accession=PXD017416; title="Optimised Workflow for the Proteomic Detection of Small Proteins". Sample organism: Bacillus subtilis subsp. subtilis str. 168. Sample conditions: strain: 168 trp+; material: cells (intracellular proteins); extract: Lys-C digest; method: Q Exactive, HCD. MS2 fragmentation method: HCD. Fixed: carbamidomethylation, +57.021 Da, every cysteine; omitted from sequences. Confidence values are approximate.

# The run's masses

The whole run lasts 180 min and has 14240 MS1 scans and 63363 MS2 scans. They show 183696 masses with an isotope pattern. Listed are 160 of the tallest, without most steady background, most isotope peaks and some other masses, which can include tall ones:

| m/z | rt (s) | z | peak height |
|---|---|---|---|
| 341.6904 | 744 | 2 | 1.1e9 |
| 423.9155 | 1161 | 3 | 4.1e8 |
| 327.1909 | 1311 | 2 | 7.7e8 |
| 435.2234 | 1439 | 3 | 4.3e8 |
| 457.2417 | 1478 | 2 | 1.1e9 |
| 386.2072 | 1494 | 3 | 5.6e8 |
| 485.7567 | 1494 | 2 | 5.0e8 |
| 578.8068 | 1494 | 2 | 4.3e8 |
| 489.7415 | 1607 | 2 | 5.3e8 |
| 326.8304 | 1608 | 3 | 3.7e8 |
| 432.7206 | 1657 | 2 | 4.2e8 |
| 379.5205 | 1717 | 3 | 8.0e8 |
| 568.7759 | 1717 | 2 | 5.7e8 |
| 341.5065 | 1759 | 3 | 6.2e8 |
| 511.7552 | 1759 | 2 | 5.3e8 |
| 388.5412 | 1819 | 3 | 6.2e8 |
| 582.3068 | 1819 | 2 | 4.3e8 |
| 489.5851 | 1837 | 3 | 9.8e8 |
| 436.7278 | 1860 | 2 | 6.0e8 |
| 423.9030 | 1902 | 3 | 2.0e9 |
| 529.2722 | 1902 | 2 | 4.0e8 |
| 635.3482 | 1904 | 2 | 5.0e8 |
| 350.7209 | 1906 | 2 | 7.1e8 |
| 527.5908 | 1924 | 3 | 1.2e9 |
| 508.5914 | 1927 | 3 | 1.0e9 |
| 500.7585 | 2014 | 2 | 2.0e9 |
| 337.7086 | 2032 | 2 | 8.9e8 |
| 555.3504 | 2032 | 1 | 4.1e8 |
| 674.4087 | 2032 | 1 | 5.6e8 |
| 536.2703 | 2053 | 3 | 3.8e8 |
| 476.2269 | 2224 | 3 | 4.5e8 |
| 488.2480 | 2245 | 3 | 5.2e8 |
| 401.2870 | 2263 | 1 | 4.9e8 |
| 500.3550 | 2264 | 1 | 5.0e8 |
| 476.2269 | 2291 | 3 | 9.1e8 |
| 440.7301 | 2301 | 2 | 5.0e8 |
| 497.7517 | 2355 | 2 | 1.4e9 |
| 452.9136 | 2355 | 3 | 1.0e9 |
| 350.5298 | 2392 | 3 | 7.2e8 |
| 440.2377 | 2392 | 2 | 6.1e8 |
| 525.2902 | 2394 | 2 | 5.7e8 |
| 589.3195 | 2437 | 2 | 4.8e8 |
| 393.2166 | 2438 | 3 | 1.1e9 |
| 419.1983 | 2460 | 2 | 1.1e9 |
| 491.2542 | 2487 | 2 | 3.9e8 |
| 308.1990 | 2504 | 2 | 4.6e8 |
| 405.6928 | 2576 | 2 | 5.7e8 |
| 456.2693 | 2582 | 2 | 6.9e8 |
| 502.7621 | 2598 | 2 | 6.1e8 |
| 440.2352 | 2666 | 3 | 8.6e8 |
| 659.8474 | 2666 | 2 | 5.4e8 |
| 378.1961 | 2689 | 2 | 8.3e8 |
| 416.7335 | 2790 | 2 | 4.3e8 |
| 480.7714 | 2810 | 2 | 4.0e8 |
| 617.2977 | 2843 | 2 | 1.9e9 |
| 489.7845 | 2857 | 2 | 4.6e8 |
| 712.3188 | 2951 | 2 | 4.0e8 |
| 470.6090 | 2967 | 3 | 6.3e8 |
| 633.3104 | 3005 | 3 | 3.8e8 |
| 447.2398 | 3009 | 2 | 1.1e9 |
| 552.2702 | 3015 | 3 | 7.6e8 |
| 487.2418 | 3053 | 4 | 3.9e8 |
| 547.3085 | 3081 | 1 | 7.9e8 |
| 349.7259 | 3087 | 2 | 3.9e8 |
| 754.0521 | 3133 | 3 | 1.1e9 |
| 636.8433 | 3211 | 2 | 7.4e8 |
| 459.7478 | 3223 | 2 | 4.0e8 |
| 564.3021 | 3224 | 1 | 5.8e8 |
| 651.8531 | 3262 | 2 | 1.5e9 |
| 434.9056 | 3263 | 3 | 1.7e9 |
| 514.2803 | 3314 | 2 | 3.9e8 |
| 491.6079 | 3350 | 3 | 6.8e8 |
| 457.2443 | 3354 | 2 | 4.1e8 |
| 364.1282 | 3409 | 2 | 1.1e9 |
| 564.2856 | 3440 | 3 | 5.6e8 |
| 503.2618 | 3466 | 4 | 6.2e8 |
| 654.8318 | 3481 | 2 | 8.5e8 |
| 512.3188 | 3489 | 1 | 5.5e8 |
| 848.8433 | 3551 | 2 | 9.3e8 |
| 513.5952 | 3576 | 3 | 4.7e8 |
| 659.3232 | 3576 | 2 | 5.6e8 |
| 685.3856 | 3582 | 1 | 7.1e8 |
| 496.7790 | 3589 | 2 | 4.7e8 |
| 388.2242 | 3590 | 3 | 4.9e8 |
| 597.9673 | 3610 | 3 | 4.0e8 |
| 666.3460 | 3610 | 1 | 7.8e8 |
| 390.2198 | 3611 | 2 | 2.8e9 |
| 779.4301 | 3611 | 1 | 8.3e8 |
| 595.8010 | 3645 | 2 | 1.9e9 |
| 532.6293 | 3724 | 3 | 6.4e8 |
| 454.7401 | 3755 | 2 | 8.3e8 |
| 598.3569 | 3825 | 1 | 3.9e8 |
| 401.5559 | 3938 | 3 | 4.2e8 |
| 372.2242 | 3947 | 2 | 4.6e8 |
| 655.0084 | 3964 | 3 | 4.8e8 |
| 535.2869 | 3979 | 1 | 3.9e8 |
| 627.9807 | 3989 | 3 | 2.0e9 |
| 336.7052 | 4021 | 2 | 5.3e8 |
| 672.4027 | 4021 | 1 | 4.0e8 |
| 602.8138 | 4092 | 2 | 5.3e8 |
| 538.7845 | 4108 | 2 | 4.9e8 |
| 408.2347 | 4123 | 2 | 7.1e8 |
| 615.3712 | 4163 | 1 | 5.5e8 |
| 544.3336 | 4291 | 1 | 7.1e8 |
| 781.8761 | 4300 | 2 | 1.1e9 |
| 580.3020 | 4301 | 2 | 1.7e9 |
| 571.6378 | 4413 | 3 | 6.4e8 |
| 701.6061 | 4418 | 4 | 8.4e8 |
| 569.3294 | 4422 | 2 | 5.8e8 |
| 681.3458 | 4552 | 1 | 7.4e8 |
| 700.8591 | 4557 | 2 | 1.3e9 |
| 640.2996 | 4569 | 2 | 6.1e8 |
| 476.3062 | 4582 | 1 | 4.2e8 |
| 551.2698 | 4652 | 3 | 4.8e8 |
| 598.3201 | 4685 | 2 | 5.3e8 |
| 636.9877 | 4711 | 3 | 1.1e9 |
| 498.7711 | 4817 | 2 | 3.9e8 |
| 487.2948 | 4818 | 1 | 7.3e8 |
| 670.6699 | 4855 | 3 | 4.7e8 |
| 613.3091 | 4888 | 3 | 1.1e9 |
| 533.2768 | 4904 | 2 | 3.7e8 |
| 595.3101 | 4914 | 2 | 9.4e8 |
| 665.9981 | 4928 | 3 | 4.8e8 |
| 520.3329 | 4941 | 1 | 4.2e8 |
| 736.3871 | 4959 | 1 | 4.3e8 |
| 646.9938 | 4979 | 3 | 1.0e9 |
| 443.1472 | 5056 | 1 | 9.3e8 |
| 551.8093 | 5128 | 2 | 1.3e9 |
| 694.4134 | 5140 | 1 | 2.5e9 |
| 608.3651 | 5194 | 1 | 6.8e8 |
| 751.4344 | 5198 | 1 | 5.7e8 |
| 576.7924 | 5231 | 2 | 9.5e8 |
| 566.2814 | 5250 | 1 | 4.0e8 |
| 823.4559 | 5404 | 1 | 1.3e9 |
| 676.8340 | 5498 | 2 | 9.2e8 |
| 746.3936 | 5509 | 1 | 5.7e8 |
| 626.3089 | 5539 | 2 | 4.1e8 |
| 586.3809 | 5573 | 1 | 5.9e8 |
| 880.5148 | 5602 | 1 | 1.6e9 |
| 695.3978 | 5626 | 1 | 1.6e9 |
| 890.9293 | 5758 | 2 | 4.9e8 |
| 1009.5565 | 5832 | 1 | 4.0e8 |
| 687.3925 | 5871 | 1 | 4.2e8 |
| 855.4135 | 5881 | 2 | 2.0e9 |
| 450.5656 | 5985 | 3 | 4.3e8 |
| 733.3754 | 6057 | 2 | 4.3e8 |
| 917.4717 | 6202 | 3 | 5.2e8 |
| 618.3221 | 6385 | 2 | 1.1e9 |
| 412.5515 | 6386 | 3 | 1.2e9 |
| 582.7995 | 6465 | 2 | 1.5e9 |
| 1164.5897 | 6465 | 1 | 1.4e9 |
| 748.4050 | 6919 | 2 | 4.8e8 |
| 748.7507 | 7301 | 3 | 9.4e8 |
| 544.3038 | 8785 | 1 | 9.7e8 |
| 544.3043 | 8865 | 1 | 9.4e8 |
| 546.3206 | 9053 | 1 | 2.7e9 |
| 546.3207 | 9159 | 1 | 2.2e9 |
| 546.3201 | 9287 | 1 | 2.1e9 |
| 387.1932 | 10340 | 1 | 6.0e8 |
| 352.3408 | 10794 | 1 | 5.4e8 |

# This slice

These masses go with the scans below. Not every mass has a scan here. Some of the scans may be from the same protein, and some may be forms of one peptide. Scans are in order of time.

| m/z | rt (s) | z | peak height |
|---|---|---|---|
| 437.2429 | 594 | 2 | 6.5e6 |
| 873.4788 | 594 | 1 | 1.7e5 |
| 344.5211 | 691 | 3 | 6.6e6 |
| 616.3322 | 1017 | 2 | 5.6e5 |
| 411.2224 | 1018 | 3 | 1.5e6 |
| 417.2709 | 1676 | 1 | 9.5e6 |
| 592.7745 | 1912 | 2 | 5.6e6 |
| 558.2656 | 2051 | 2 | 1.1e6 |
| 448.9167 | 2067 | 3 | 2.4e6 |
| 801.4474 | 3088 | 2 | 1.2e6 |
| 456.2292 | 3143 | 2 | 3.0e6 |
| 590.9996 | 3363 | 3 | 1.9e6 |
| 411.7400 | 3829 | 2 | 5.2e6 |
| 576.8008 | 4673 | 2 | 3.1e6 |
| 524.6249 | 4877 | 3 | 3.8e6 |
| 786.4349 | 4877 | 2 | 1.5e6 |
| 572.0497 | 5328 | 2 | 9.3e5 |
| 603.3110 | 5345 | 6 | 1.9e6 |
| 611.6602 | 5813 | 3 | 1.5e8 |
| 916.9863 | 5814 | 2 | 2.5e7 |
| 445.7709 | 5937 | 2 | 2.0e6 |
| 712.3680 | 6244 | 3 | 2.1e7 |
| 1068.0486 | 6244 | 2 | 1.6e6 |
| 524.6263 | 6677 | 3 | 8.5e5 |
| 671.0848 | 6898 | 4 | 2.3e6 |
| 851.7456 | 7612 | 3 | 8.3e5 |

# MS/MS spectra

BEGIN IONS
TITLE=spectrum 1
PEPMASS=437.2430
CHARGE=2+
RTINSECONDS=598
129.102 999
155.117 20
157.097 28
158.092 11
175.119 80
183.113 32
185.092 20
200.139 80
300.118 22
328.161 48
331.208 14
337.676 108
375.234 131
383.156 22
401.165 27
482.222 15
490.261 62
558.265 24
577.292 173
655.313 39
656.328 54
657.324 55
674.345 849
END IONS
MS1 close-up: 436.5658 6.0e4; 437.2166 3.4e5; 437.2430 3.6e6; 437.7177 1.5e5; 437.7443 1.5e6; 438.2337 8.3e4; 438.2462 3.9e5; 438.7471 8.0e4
Annotation: {"175.119": "y1 +R", "375.234": "y3 +TV", "490.261": "y4 +D", "577.292": "y5 +S", "674.345": "y6 +P", "337.676": "y6^2", "200.139": "b2 +AK", "158.092": "y1-NH3", "656.328": "y6-H2O", "657.324": "y6-NH3", "183.113": "b2-NH3", "482.222": "b5-NH3", "157.097": "int PS-CO", "185.092": "int PS", "300.118": "int PSD", "401.165": "int PSDT"}
Assignment: AKPSDTVR (confidence 0.99)

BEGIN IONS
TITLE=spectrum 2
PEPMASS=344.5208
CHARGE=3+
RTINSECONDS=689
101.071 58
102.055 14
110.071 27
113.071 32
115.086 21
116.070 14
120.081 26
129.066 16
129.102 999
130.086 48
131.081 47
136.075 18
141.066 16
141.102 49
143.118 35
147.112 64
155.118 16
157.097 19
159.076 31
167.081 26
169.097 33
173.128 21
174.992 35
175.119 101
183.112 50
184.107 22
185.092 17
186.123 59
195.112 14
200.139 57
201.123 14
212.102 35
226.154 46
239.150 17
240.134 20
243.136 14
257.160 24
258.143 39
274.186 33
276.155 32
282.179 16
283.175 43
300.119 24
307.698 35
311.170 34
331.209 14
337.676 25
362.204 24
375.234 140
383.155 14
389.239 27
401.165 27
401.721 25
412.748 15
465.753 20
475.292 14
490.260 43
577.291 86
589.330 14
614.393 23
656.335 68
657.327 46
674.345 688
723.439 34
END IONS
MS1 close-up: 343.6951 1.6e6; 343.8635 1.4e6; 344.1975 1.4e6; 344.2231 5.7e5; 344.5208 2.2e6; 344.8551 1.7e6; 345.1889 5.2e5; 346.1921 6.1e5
Relative to scan 1, the neutral mass is about 158.07 Da heavier. Shared peaks include that scan's y1, y3, y4, y5, y6 and y6^2.
Annotation: {"175.119": "y1 +R", "274.186": "y2 +V", "375.234": "y3 +T", "490.260": "y4 +D", "577.291": "y5 +S", "674.345": "y6 +P", "337.676": "y6^2", "401.721": "y7^2 +K", "465.753": "y9^2 +GA", "159.076": "b2 +TG", "257.160": "y2-NH3", "656.335": "y6-H2O", "141.066": "b2-H2O", "212.102": "b3-H2O", "131.081": "a2", "300.119": "int PSD", "401.165": "int PSDT"}
Assignment: TGAKPSDTVR (confidence 0.99)

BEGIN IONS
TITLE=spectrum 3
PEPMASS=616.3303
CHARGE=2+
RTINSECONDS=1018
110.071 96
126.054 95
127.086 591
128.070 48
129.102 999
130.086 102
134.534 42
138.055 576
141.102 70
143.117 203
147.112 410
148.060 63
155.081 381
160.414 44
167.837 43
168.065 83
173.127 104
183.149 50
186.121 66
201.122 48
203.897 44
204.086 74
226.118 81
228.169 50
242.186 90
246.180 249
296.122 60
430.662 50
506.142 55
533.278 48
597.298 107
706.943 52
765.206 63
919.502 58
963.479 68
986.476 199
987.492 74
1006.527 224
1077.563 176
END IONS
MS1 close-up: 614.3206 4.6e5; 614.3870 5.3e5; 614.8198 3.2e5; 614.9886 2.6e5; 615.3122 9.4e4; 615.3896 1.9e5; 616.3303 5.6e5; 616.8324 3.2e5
Annotation: {"147.112": "y1 +K", "246.180": "y2 +V", "919.502": "y8", "155.081": "b2 +GP", "226.118": "b3 +A", "986.476": "b10", "129.102": "y1-H2O", "130.086": "y1-NH3", "228.169": "y2-H2O", "127.086": "a2", "173.127": "int TV-CO", "201.122": "int TV"}
Assignment: GPASSEKTVEVK (confidence 0.90)

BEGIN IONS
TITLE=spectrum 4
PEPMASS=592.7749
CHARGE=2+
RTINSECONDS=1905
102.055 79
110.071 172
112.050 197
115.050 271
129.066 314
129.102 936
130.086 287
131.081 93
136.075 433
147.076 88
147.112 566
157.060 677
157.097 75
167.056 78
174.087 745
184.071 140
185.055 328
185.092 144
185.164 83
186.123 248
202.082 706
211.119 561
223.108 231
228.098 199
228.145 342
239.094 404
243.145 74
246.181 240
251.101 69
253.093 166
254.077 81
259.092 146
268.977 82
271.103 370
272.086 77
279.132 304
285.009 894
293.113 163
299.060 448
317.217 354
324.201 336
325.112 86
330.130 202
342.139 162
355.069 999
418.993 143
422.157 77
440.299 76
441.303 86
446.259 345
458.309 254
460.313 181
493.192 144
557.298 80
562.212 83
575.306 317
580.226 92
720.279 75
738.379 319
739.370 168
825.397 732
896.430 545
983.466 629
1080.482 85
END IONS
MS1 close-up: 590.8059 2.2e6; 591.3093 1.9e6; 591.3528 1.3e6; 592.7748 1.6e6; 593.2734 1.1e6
Annotation: {"147.112": "y1 +K", "246.181": "y2 +V", "317.217": "y3 +A", "446.259": "y4 +E", "575.306": "y5 +E", "825.397": "y7 +SY", "896.430": "y8 +A", "983.466": "y9 +S", "202.082": "b2 +NS", "129.102": "y1-H2O", "130.086": "y1-NH3", "184.071": "b2-H2O", "185.055": "b2-NH3", "271.103": "b3-H2O", "272.086": "b3-NH3", "342.139": "b4-H2O", "174.087": "a2", "223.108": "int SY-CO", "251.101": "int SY", "259.092": "int EE", "293.113": "int YE", "330.130": "int EEA", "422.157": "int YEE", "493.192": "int YEEA", "102.055": "imm. E", "136.075": "imm. Y"}
Assignment: NSSASYEEAVK (confidence 0.99)

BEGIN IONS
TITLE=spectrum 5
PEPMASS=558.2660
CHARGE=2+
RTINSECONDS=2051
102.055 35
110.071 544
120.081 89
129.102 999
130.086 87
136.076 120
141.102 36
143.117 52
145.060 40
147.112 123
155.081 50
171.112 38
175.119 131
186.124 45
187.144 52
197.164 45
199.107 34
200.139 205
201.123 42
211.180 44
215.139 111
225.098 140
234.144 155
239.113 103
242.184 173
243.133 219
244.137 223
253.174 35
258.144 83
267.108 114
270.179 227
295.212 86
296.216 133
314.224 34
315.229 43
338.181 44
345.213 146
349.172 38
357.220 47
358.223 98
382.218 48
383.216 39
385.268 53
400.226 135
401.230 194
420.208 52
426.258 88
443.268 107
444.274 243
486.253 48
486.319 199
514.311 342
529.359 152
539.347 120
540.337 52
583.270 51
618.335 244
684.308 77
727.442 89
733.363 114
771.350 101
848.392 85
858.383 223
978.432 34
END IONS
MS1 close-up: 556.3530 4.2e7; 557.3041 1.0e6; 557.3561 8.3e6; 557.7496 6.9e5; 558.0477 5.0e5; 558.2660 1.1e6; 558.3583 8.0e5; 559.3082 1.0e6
Annotation: {"147.112": "y1 +K", "234.144": "y2 +S", "349.172": "y3 +D", "420.208": "y4 +A", "583.270": "y5 +Y", "771.350": "y7 +ST", "858.383": "y8 +S", "145.060": "b2 +SG", "258.144": "b3 +L", "129.102": "y1-H2O", "130.086": "y1-NH3", "136.076": "imm. Y"}
Assignment: SGLSSTYADSK (confidence 0.90)

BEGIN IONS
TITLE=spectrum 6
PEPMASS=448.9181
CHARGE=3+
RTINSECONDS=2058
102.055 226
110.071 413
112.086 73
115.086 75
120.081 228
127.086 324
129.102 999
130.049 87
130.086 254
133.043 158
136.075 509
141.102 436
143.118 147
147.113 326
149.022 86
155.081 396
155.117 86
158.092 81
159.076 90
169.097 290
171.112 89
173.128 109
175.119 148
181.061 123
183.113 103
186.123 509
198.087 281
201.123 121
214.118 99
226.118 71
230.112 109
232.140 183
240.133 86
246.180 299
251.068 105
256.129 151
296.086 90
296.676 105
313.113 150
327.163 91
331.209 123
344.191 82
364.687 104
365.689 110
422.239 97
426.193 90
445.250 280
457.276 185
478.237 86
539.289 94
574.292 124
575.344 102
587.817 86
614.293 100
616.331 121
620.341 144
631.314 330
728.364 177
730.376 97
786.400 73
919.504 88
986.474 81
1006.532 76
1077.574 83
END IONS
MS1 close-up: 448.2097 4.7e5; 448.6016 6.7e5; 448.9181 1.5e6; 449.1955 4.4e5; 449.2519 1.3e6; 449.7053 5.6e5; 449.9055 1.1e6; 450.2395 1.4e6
Relative to scan 3, this peptide measures about 113.09 Da heavier. Shared peaks include that scan's y1, y2 and y8.
Annotation: {"147.113": "y1 +K", "246.180": "y2 +V", "575.344": "y5 +TVE", "919.504": "y8 +SEK", "1006.532": "y9 +S", "1077.574": "y10 +A", "539.289": "y10^2", "587.817": "y11^2 +P", "616.331": "y12^2 +G", "171.112": "b2 +LG", "129.102": "y1-H2O", "130.086": "y1-NH3", "143.118": "a2", "102.055": "imm. E"}
Assignment: LGPASSEKTVEVK (confidence 0.99)

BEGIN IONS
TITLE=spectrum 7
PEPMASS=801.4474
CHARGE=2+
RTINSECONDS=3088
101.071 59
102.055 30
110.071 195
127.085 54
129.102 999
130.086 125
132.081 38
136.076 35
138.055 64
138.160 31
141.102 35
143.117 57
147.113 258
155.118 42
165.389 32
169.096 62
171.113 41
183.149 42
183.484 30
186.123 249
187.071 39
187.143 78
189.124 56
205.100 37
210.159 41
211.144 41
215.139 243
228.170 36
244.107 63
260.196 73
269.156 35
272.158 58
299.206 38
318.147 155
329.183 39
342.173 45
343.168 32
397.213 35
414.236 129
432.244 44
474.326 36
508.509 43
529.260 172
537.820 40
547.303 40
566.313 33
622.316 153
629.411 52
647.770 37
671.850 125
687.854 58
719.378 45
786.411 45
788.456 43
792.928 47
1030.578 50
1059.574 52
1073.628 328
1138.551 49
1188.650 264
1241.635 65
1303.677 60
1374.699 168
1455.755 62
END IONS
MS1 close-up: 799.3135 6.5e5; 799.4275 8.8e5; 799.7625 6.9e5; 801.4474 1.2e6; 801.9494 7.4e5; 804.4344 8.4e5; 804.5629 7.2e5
Annotation: no ion series assigned
Assignment: unassigned

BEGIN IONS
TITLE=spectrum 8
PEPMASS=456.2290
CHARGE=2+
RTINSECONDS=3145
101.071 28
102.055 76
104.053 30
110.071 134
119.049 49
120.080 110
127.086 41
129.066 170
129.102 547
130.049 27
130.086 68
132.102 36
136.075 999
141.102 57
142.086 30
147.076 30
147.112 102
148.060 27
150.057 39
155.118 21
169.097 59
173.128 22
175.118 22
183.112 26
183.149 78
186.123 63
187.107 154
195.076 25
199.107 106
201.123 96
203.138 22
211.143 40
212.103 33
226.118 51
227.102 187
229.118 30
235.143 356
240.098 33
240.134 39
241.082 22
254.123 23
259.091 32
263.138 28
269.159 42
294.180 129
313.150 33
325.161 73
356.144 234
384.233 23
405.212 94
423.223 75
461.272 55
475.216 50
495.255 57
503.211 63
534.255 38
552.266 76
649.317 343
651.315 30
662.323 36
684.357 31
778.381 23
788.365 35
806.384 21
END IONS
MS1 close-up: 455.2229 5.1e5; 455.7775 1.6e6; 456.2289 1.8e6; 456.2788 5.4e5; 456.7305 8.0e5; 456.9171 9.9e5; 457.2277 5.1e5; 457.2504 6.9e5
Annotation: {"147.112": "y1 +K", "294.180": "y2 +F", "423.223": "y3 +E", "552.266": "y4 +E", "649.317": "y5 +P", "325.161": "y5^2", "263.138": "b2 +VY", "129.102": "y1-H2O", "130.086": "y1-NH3", "405.212": "y3-H2O", "534.255": "y4-H2O", "235.143": "a2", "199.107": "int PE-CO", "227.102": "int PE", "241.082": "int EE-H2O", "259.091": "int EE", "356.144": "int PEE", "503.211": "int PEEF", "102.055": "imm. E", "120.080": "imm. F", "136.075": "imm. Y"}
Assignment: VYPEEFK (confidence 0.98)

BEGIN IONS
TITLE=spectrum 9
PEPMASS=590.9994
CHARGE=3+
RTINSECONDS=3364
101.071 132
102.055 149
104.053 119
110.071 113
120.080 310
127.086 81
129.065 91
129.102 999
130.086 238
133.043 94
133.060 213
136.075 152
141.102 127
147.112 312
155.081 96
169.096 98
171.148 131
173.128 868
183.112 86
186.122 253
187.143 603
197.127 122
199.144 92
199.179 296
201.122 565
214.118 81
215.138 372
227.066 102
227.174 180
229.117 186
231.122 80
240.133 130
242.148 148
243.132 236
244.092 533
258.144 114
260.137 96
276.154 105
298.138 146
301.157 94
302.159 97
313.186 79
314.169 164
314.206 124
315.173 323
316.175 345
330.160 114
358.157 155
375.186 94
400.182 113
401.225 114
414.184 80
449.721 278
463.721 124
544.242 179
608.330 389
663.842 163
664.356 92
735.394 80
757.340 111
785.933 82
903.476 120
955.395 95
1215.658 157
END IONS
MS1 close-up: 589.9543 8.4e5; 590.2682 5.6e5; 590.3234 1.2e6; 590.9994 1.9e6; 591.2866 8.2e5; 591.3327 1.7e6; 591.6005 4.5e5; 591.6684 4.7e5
Annotation: {"147.112": "y1 +K", "276.154": "y2 +E", "903.476": "y7", "1215.658": "y10 +PSK", "608.330": "y10^2", "785.933": "y13^2 +LLE", "201.122": "b2 +SL", "314.206": "b3 +L", "129.102": "y1-H2O", "130.086": "y1-NH3", "258.144": "y2-H2O", "663.842": "y11-H2O^2", "183.112": "b2-H2O", "173.128": "a2", "313.186": "int PSK", "101.071": "imm. Q", "102.055": "imm. E"}
Assignment: SLLLEPSKEQIKEEK (confidence 0.90)

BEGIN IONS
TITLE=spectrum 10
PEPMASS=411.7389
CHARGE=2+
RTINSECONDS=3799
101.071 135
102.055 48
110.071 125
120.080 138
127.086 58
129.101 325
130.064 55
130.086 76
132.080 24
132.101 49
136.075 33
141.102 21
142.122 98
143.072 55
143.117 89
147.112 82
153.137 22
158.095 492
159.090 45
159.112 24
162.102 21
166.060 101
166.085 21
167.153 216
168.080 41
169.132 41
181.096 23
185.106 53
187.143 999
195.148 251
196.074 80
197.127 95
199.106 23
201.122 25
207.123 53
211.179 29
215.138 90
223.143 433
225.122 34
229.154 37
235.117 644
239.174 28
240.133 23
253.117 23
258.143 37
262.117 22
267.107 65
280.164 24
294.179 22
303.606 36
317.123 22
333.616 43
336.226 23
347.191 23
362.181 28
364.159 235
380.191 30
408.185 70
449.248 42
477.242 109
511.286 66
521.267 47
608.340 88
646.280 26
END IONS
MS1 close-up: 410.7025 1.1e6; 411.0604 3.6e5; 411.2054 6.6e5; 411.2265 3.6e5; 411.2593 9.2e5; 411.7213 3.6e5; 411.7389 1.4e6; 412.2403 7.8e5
Annotation: no ion series assigned
Assignment: no reliable match

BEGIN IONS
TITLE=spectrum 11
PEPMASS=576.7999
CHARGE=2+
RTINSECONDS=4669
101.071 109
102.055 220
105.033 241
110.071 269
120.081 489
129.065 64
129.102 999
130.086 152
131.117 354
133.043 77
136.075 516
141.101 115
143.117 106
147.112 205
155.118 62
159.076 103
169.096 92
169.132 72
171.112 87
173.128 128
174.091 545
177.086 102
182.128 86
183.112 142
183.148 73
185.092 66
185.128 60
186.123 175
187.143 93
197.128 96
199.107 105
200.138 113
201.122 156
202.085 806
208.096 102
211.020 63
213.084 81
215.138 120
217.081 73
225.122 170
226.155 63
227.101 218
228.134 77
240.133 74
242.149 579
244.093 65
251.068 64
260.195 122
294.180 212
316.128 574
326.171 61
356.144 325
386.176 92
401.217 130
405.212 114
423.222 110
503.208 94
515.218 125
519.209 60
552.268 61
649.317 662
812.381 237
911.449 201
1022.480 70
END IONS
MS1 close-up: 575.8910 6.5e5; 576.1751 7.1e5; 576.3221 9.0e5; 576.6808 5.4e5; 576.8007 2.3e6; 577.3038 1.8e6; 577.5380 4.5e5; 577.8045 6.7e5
Compared with scan 8, the neutral mass is about 241.14 Da heavier. Recurring here: scan 8's y1, y2, y3, y4 and y5.
Annotation: {"147.112": "y1 +K", "294.180": "y2 +F", "423.222": "y3 +E", "552.268": "y4 +E", "649.317": "y5 +P", "812.381": "y6 +Y", "911.449": "y7 +V", "242.149": "b2 +LQ", "129.102": "y1-H2O", "130.086": "y1-NH3", "405.212": "y3-H2O", "1022.480": "y8-NH3", "225.122": "b2-NH3", "356.144": "int PEE", "519.209": "int YPEE", "101.071": "imm. Q", "102.055": "imm. E", "120.081": "imm. F", "136.075": "imm. Y"}
Assignment: LQVYPEEFK (confidence 0.99)

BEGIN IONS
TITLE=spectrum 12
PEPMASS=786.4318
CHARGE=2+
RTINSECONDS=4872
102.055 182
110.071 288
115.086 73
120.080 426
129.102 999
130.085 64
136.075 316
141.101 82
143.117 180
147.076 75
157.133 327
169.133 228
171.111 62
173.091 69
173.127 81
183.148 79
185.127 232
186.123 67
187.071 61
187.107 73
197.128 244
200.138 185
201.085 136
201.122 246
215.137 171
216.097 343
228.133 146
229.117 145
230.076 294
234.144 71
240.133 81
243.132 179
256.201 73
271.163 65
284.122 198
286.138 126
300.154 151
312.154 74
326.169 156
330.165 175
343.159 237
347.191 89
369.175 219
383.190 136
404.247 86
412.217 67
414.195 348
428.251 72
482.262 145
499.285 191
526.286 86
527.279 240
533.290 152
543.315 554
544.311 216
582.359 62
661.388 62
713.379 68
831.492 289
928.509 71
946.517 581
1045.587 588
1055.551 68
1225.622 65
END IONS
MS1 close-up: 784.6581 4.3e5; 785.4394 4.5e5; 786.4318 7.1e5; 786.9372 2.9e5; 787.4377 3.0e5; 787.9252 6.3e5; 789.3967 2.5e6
Annotation: {"234.144": "y2 +SK", "404.247": "y4 +GL", "533.290": "y5 +E", "661.388": "y6 +K", "831.492": "y8 +GI", "946.517": "y9 +N[Deamidated]", "1045.587": "y10 +V", "185.127": "b2 +AL", "300.154": "b3 +D", "414.195": "b4 +N", "527.279": "b5 +I", "1225.622": "b12", "713.379": "b14^2 +LS", "129.102": "y1-H2O", "130.085": "y1-NH3", "928.509": "y9-H2O", "157.133": "a2", "499.285": "a5", "286.138": "int N[Deamidated]GI", "343.159": "int LDN", "428.251": "int GIKE", "102.055": "imm. E"}
Assignment: ALDNIVN[Deamidated]GIKEGLSK (confidence 0.99)

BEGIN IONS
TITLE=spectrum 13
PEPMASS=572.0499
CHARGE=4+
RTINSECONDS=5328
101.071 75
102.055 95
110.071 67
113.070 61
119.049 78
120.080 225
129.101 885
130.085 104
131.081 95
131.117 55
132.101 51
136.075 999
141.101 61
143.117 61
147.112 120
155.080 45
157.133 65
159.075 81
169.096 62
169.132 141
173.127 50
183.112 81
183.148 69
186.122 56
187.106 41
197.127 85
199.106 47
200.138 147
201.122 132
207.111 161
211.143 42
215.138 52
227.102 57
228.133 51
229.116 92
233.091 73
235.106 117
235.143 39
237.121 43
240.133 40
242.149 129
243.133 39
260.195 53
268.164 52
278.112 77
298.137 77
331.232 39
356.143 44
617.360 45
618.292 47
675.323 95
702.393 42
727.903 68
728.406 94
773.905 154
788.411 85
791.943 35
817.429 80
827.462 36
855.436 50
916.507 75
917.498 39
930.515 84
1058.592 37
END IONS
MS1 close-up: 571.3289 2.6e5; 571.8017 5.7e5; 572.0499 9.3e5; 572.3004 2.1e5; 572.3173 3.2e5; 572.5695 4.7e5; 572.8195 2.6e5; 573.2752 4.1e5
Annotation: {"147.112": "y1 +K", "675.323": "y7", "788.411": "y8 +L", "916.507": "y9 +K", "773.905": "y14^2", "855.436": "y15^2 +Y", "235.106": "b2 +YA", "129.101": "y1-H2O", "130.085": "y1-NH3", "207.111": "a2", "268.164": "int LGP", "356.143": "int PEE", "101.071": "imm. Q", "102.055": "imm. E", "120.080": "imm. F", "136.075": "imm. Y"}
Assignment: YALQVYPEEFKKLGPASSEK via the M+1 peak (confidence 0.60); else YALQ[Deamidated]VYPEEFKKLGPASSEK (confidence 0.25)
Either deamidation, or the instrument picked a heavier isotope.

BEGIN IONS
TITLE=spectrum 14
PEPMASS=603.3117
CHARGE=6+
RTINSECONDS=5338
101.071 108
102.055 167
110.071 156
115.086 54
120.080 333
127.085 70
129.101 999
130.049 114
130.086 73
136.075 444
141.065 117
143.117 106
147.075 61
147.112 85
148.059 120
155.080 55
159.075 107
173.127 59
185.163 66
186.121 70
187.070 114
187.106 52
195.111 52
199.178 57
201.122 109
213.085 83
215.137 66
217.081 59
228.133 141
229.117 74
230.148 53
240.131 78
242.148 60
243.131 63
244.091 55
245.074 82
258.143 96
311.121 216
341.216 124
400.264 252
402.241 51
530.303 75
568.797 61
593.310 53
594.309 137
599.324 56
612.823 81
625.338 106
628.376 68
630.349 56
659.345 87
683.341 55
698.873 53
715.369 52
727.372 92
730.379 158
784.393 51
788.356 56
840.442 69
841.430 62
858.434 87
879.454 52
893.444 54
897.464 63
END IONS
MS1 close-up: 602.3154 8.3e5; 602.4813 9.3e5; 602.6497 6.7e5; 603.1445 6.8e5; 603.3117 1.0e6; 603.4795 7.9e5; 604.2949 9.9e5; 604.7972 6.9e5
Annotation: no ion series assigned
Assignment: unidentified

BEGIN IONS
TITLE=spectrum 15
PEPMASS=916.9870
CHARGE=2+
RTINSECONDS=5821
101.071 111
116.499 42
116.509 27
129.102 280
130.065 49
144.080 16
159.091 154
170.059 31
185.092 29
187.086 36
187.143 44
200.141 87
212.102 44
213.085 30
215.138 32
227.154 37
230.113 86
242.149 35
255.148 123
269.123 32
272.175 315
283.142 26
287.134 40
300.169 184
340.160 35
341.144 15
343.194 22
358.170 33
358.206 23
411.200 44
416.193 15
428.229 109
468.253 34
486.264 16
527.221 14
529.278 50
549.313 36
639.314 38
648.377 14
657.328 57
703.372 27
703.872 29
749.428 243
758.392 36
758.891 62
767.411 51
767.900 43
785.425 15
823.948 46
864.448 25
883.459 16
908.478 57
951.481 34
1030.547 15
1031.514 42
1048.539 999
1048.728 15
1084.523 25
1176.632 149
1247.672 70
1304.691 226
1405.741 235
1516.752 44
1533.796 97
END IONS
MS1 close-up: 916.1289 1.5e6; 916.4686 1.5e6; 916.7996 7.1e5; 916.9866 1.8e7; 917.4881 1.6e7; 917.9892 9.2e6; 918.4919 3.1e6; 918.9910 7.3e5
Annotation: {"549.313": "y4", "648.377": "y5 +V", "749.428": "y6 +T", "864.448": "y7 +D", "951.481": "y8 +S", "1048.539": "y9 +P", "1176.632": "y10 +K", "1247.672": "y11 +A", "1304.691": "y12 +G", "1405.741": "y13 +T", "703.372": "y13^2", "1533.796": "y14 +Q", "767.411": "y14^2", "823.948": "y15^2 +L", "300.169": "b2 +WL", "428.229": "b3 +Q", "529.278": "b4 +T", "657.328": "b6 +GA", "785.425": "b7 +K", "1084.523": "b10 +PSD", "1031.514": "y9-NH3", "1516.752": "y14-NH3", "758.392": "y14-H2O^2", "758.891": "y14-NH3^2", "411.200": "b3-NH3", "639.314": "b6-H2O", "272.175": "a2", "908.478": "parent-NH3^2", "185.092": "int PS", "212.102": "int QT-H2O", "230.113": "int QT", "242.149": "int LQ", "269.123": "int QTG-H2O", "287.134": "int QTG", "343.194": "int LQT", "358.170": "int QTGA", "358.206": "int TGAK", "101.071": "imm. Q", "159.091": "imm. W", "703.872": "y13^2 M+1"}
Assignment: WLQTGAKPSDTVRNLF (confidence 0.99)

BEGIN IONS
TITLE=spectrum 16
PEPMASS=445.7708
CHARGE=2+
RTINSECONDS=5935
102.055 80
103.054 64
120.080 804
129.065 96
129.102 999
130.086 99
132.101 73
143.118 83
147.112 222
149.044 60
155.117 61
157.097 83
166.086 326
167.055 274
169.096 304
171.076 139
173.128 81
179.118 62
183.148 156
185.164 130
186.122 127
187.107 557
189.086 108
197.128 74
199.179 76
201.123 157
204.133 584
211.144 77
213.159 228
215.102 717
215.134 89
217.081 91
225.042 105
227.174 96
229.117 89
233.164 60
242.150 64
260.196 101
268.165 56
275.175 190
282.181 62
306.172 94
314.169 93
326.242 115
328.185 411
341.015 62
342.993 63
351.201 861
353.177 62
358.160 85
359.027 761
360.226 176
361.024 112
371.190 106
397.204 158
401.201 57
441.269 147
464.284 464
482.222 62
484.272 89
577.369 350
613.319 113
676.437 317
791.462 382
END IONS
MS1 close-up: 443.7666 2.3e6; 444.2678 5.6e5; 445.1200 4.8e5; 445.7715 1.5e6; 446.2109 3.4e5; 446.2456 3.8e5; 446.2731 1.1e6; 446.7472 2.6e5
Annotation: {"147.112": "y1 +K", "204.133": "y2 +G", "351.201": "y3 +F", "464.284": "y4 +L", "577.369": "y5 +L", "676.437": "y6 +V", "791.462": "y7 +D", "215.102": "b2 +VD", "314.169": "b3 +V", "129.102": "y1-H2O", "130.086": "y1-NH3", "186.122": "y2-H2O", "187.107": "a2", "185.164": "int VL-CO", "199.179": "int LL-CO", "213.159": "int VL", "227.174": "int LL", "326.242": "int VLL", "328.185": "int DVL", "441.269": "int DVLL", "120.080": "imm. F"}
Assignment: VDVLLFGK (confidence 0.99)

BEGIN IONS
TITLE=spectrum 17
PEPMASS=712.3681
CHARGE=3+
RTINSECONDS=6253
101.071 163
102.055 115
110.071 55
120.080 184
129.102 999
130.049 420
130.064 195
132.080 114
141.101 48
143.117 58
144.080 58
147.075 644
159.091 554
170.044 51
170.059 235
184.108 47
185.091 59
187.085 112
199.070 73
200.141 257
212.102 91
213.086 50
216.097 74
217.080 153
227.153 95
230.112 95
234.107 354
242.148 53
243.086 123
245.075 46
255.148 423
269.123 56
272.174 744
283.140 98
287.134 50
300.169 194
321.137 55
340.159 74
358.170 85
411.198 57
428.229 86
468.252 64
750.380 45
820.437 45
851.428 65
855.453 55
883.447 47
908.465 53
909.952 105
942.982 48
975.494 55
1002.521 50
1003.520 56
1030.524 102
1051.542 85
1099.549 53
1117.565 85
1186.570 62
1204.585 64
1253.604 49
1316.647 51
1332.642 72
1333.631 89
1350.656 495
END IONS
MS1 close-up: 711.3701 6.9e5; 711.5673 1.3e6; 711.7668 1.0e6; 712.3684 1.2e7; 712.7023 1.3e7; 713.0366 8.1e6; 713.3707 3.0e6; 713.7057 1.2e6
Against scan 15, this peptide measures about 302.12 Da heavier. The peaks in common include that scan's b2 and b3. Shifted by that mass: that scan's y4 to 851.428 (y7 here), y6 to 1051.542 (y9 here), y8 to 1253.604 (y11 here), y9 to 1350.656 (y12 here).
Annotation: {"147.075": "y1 +Q", "234.107": "y2 +S", "321.137": "y3 +S", "851.428": "y7", "1051.542": "y9 +TV", "1253.604": "y11 +SD", "1350.656": "y12 +P", "300.169": "b2 +WL", "428.229": "b3 +Q", "130.049": "y1-NH3", "216.097": "y2-H2O", "217.080": "y2-NH3", "1332.642": "y12-H2O", "1333.631": "y12-NH3", "909.952": "y17-NH3^2", "411.198": "b3-NH3", "942.982": "b17-NH3^2", "272.174": "a2", "185.091": "int PS", "212.102": "int QT-H2O", "230.112": "int QT", "242.148": "int LQ", "269.123": "int QTG-H2O", "287.134": "int QTG", "358.170": "int QTGA", "101.071": "imm. Q", "120.080": "imm. F", "159.091": "imm. W"}
Assignment: WLQTGAKPSDTVRNLFSSQ (confidence 0.99)

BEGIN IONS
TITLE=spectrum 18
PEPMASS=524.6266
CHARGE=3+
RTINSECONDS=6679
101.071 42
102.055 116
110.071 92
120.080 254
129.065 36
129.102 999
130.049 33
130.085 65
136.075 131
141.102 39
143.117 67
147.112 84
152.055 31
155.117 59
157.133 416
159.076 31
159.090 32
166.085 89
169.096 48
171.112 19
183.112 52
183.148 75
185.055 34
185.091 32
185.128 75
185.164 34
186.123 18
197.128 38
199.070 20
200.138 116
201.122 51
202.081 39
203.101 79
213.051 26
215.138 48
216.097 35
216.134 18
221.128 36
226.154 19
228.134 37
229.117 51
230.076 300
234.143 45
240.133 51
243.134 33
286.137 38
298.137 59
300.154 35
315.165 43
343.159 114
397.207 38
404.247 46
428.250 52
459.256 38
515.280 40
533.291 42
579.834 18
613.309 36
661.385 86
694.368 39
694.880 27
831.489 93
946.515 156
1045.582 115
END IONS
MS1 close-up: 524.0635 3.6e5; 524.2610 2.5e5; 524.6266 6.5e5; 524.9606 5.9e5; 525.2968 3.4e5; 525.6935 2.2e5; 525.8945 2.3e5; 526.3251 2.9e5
The same neutral mass as scan 12, at another charge, but 30 min later. Recurring here: scan 12's b3, y2, y4, y5, y6, y8, y9 and y10.
Annotation: {"147.112": "y1 +K", "234.143": "y2 +S", "404.247": "y4 +GL", "533.291": "y5 +E", "661.385": "y6 +K", "831.489": "y8 +GI", "946.515": "y9 +N[Deamidated]", "1045.582": "y10 +V", "579.834": "y11^2 +I", "694.368": "y13^2 +DN", "185.128": "b2 +AL", "300.154": "b3 +D", "129.102": "y1-H2O", "130.085": "y1-NH3", "216.134": "y2-H2O", "515.280": "y5-H2O", "157.133": "a2", "286.137": "int N[Deamidated]GI", "315.165": "int KEG", "343.159": "int LDN", "428.250": "int GIKE", "102.055": "imm. E"}
Assignment: ALDNIVN[Deamidated]GIKEGLSK (confidence 0.99)

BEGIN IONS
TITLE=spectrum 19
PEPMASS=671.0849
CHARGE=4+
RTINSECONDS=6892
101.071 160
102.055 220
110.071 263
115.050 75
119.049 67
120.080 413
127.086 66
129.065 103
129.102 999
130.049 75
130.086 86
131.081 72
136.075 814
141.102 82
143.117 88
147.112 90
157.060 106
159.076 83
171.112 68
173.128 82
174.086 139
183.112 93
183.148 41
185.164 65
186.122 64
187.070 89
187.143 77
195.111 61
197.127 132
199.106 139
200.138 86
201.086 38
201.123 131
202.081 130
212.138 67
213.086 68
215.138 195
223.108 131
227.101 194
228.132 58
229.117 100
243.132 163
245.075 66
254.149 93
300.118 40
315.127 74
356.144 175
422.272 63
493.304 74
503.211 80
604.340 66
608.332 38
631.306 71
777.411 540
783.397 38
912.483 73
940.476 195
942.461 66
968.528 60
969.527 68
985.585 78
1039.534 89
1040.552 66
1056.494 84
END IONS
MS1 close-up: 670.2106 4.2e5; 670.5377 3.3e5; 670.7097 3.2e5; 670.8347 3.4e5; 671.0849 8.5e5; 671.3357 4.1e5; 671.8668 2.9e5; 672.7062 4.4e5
Annotation: {"147.112": "y1 +K", "422.272": "y3 +FK", "777.411": "y6 +PEE", "940.476": "y7 +Y", "1039.534": "y8 +V", "202.081": "b2 +NS", "129.102": "y1-H2O", "130.086": "y1-NH3", "1056.494": "b19-H2O^2", "174.086": "a2", "356.144": "int PEE", "503.211": "int PEEF", "631.306": "int PEEFK", "101.071": "imm. Q", "102.055": "imm. E", "120.080": "imm. F", "136.075": "imm. Y"}
Assignment: NSSASYEEAVKYALQVYPEEFKK via the M+1 peak (confidence 0.90)

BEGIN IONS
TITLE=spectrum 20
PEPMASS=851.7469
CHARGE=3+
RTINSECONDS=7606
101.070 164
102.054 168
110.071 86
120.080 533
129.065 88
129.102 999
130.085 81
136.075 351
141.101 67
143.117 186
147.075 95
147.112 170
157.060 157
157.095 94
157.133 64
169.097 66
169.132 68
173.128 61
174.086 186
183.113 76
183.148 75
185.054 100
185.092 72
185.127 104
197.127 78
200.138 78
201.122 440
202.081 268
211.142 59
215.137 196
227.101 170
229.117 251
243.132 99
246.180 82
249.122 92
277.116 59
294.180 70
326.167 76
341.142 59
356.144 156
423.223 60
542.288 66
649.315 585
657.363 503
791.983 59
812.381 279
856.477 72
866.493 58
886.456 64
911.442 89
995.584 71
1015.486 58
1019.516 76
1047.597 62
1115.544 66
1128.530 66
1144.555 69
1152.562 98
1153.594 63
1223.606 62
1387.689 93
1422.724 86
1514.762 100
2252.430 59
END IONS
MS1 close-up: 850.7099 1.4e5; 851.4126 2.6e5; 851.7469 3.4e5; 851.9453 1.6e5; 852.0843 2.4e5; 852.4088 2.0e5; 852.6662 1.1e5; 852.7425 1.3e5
Annotation: {"147.112": "y1 +K", "294.180": "y2 +F", "423.223": "y3 +E", "649.315": "y5 +PE", "812.381": "y6 +Y", "911.442": "y7 +V", "1223.606": "y10 +ALQ", "1514.762": "y12 +KY", "202.081": "b2 +NS", "129.102": "y1-H2O", "130.085": "y1-NH3", "185.054": "b2-NH3", "174.086": "a2", "356.144": "int PEE", "101.070": "imm. Q", "102.054": "imm. E", "120.080": "imm. F", "136.075": "imm. Y"}
Assignment: NSSASYEEAVKYALQVYPEEFK via the M+1 peak (confidence 0.90)

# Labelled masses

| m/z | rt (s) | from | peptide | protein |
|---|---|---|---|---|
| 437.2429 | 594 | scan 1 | AKPSDTVR | rpsP |
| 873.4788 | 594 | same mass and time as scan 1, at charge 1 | AKPSDTVR | rpsP |
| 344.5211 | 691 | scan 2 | TGAKPSDTVR | rpsP |
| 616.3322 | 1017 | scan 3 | GPASSEKTVEVK | ycdA |
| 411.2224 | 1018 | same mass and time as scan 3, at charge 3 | GPASSEKTVEVK | ycdA |
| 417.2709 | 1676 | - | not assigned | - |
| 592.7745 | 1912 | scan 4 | NSSASYEEAVK | ycdA |
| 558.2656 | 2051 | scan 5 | SGLSSTYADSK | ycdA |
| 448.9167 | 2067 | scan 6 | LGPASSEKTVEVK | ycdA |
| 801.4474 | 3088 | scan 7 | not assigned | - |
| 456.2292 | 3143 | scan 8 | VYPEEFK | ycdA |
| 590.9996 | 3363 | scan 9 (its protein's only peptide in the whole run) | SLLLEPSKEQIKEEK | purL (rests on one peptide) |
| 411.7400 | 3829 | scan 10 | not assigned | - |
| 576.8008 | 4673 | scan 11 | LQVYPEEFK | ycdA |
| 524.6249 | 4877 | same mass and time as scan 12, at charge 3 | ALDNIVN[Deamidated]GIKEGLSK | ycdA |
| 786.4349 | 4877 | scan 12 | ALDNIVN[Deamidated]GIKEGLSK | ycdA |
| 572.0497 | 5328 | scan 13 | YALQVYPEEFKKLGPASSEK via the M+1 peak (uncertain) | ycdA |
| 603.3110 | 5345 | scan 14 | not assigned | - |
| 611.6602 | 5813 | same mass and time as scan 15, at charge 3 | WLQTGAKPSDTVRNLF | rpsP |
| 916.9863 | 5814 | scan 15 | WLQTGAKPSDTVRNLF | rpsP |
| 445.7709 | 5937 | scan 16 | VDVLLFGK | ycdA |
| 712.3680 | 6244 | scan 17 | WLQTGAKPSDTVRNLFSSQ | rpsP |
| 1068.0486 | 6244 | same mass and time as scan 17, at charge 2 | WLQTGAKPSDTVRNLFSSQ | rpsP |
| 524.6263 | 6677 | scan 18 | ALDNIVN[Deamidated]GIKEGLSK | ycdA |
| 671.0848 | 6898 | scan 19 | NSSASYEEAVKYALQVYPEEFKK via the M+1 peak | ycdA |
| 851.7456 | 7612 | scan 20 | NSSASYEEAVKYALQVYPEEFK via the M+1 peak | ycdA |

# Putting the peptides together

- Scans 1, 2, 15 and 17: 4 peptides of Small ribosomal subunit protein bS16 (rpsP, P21474). These scans cover residues 59-77 of its 90 residues.
- Scans 3, 4, 5, 6, 8, 11, 12, 13, 16, 18, 19 and 20: 11 peptides of Uncharacterized lipoprotein YcdA (ycdA, O34538). These scans cover residues 182-189, 221-246 and 291-326 of its 354 residues.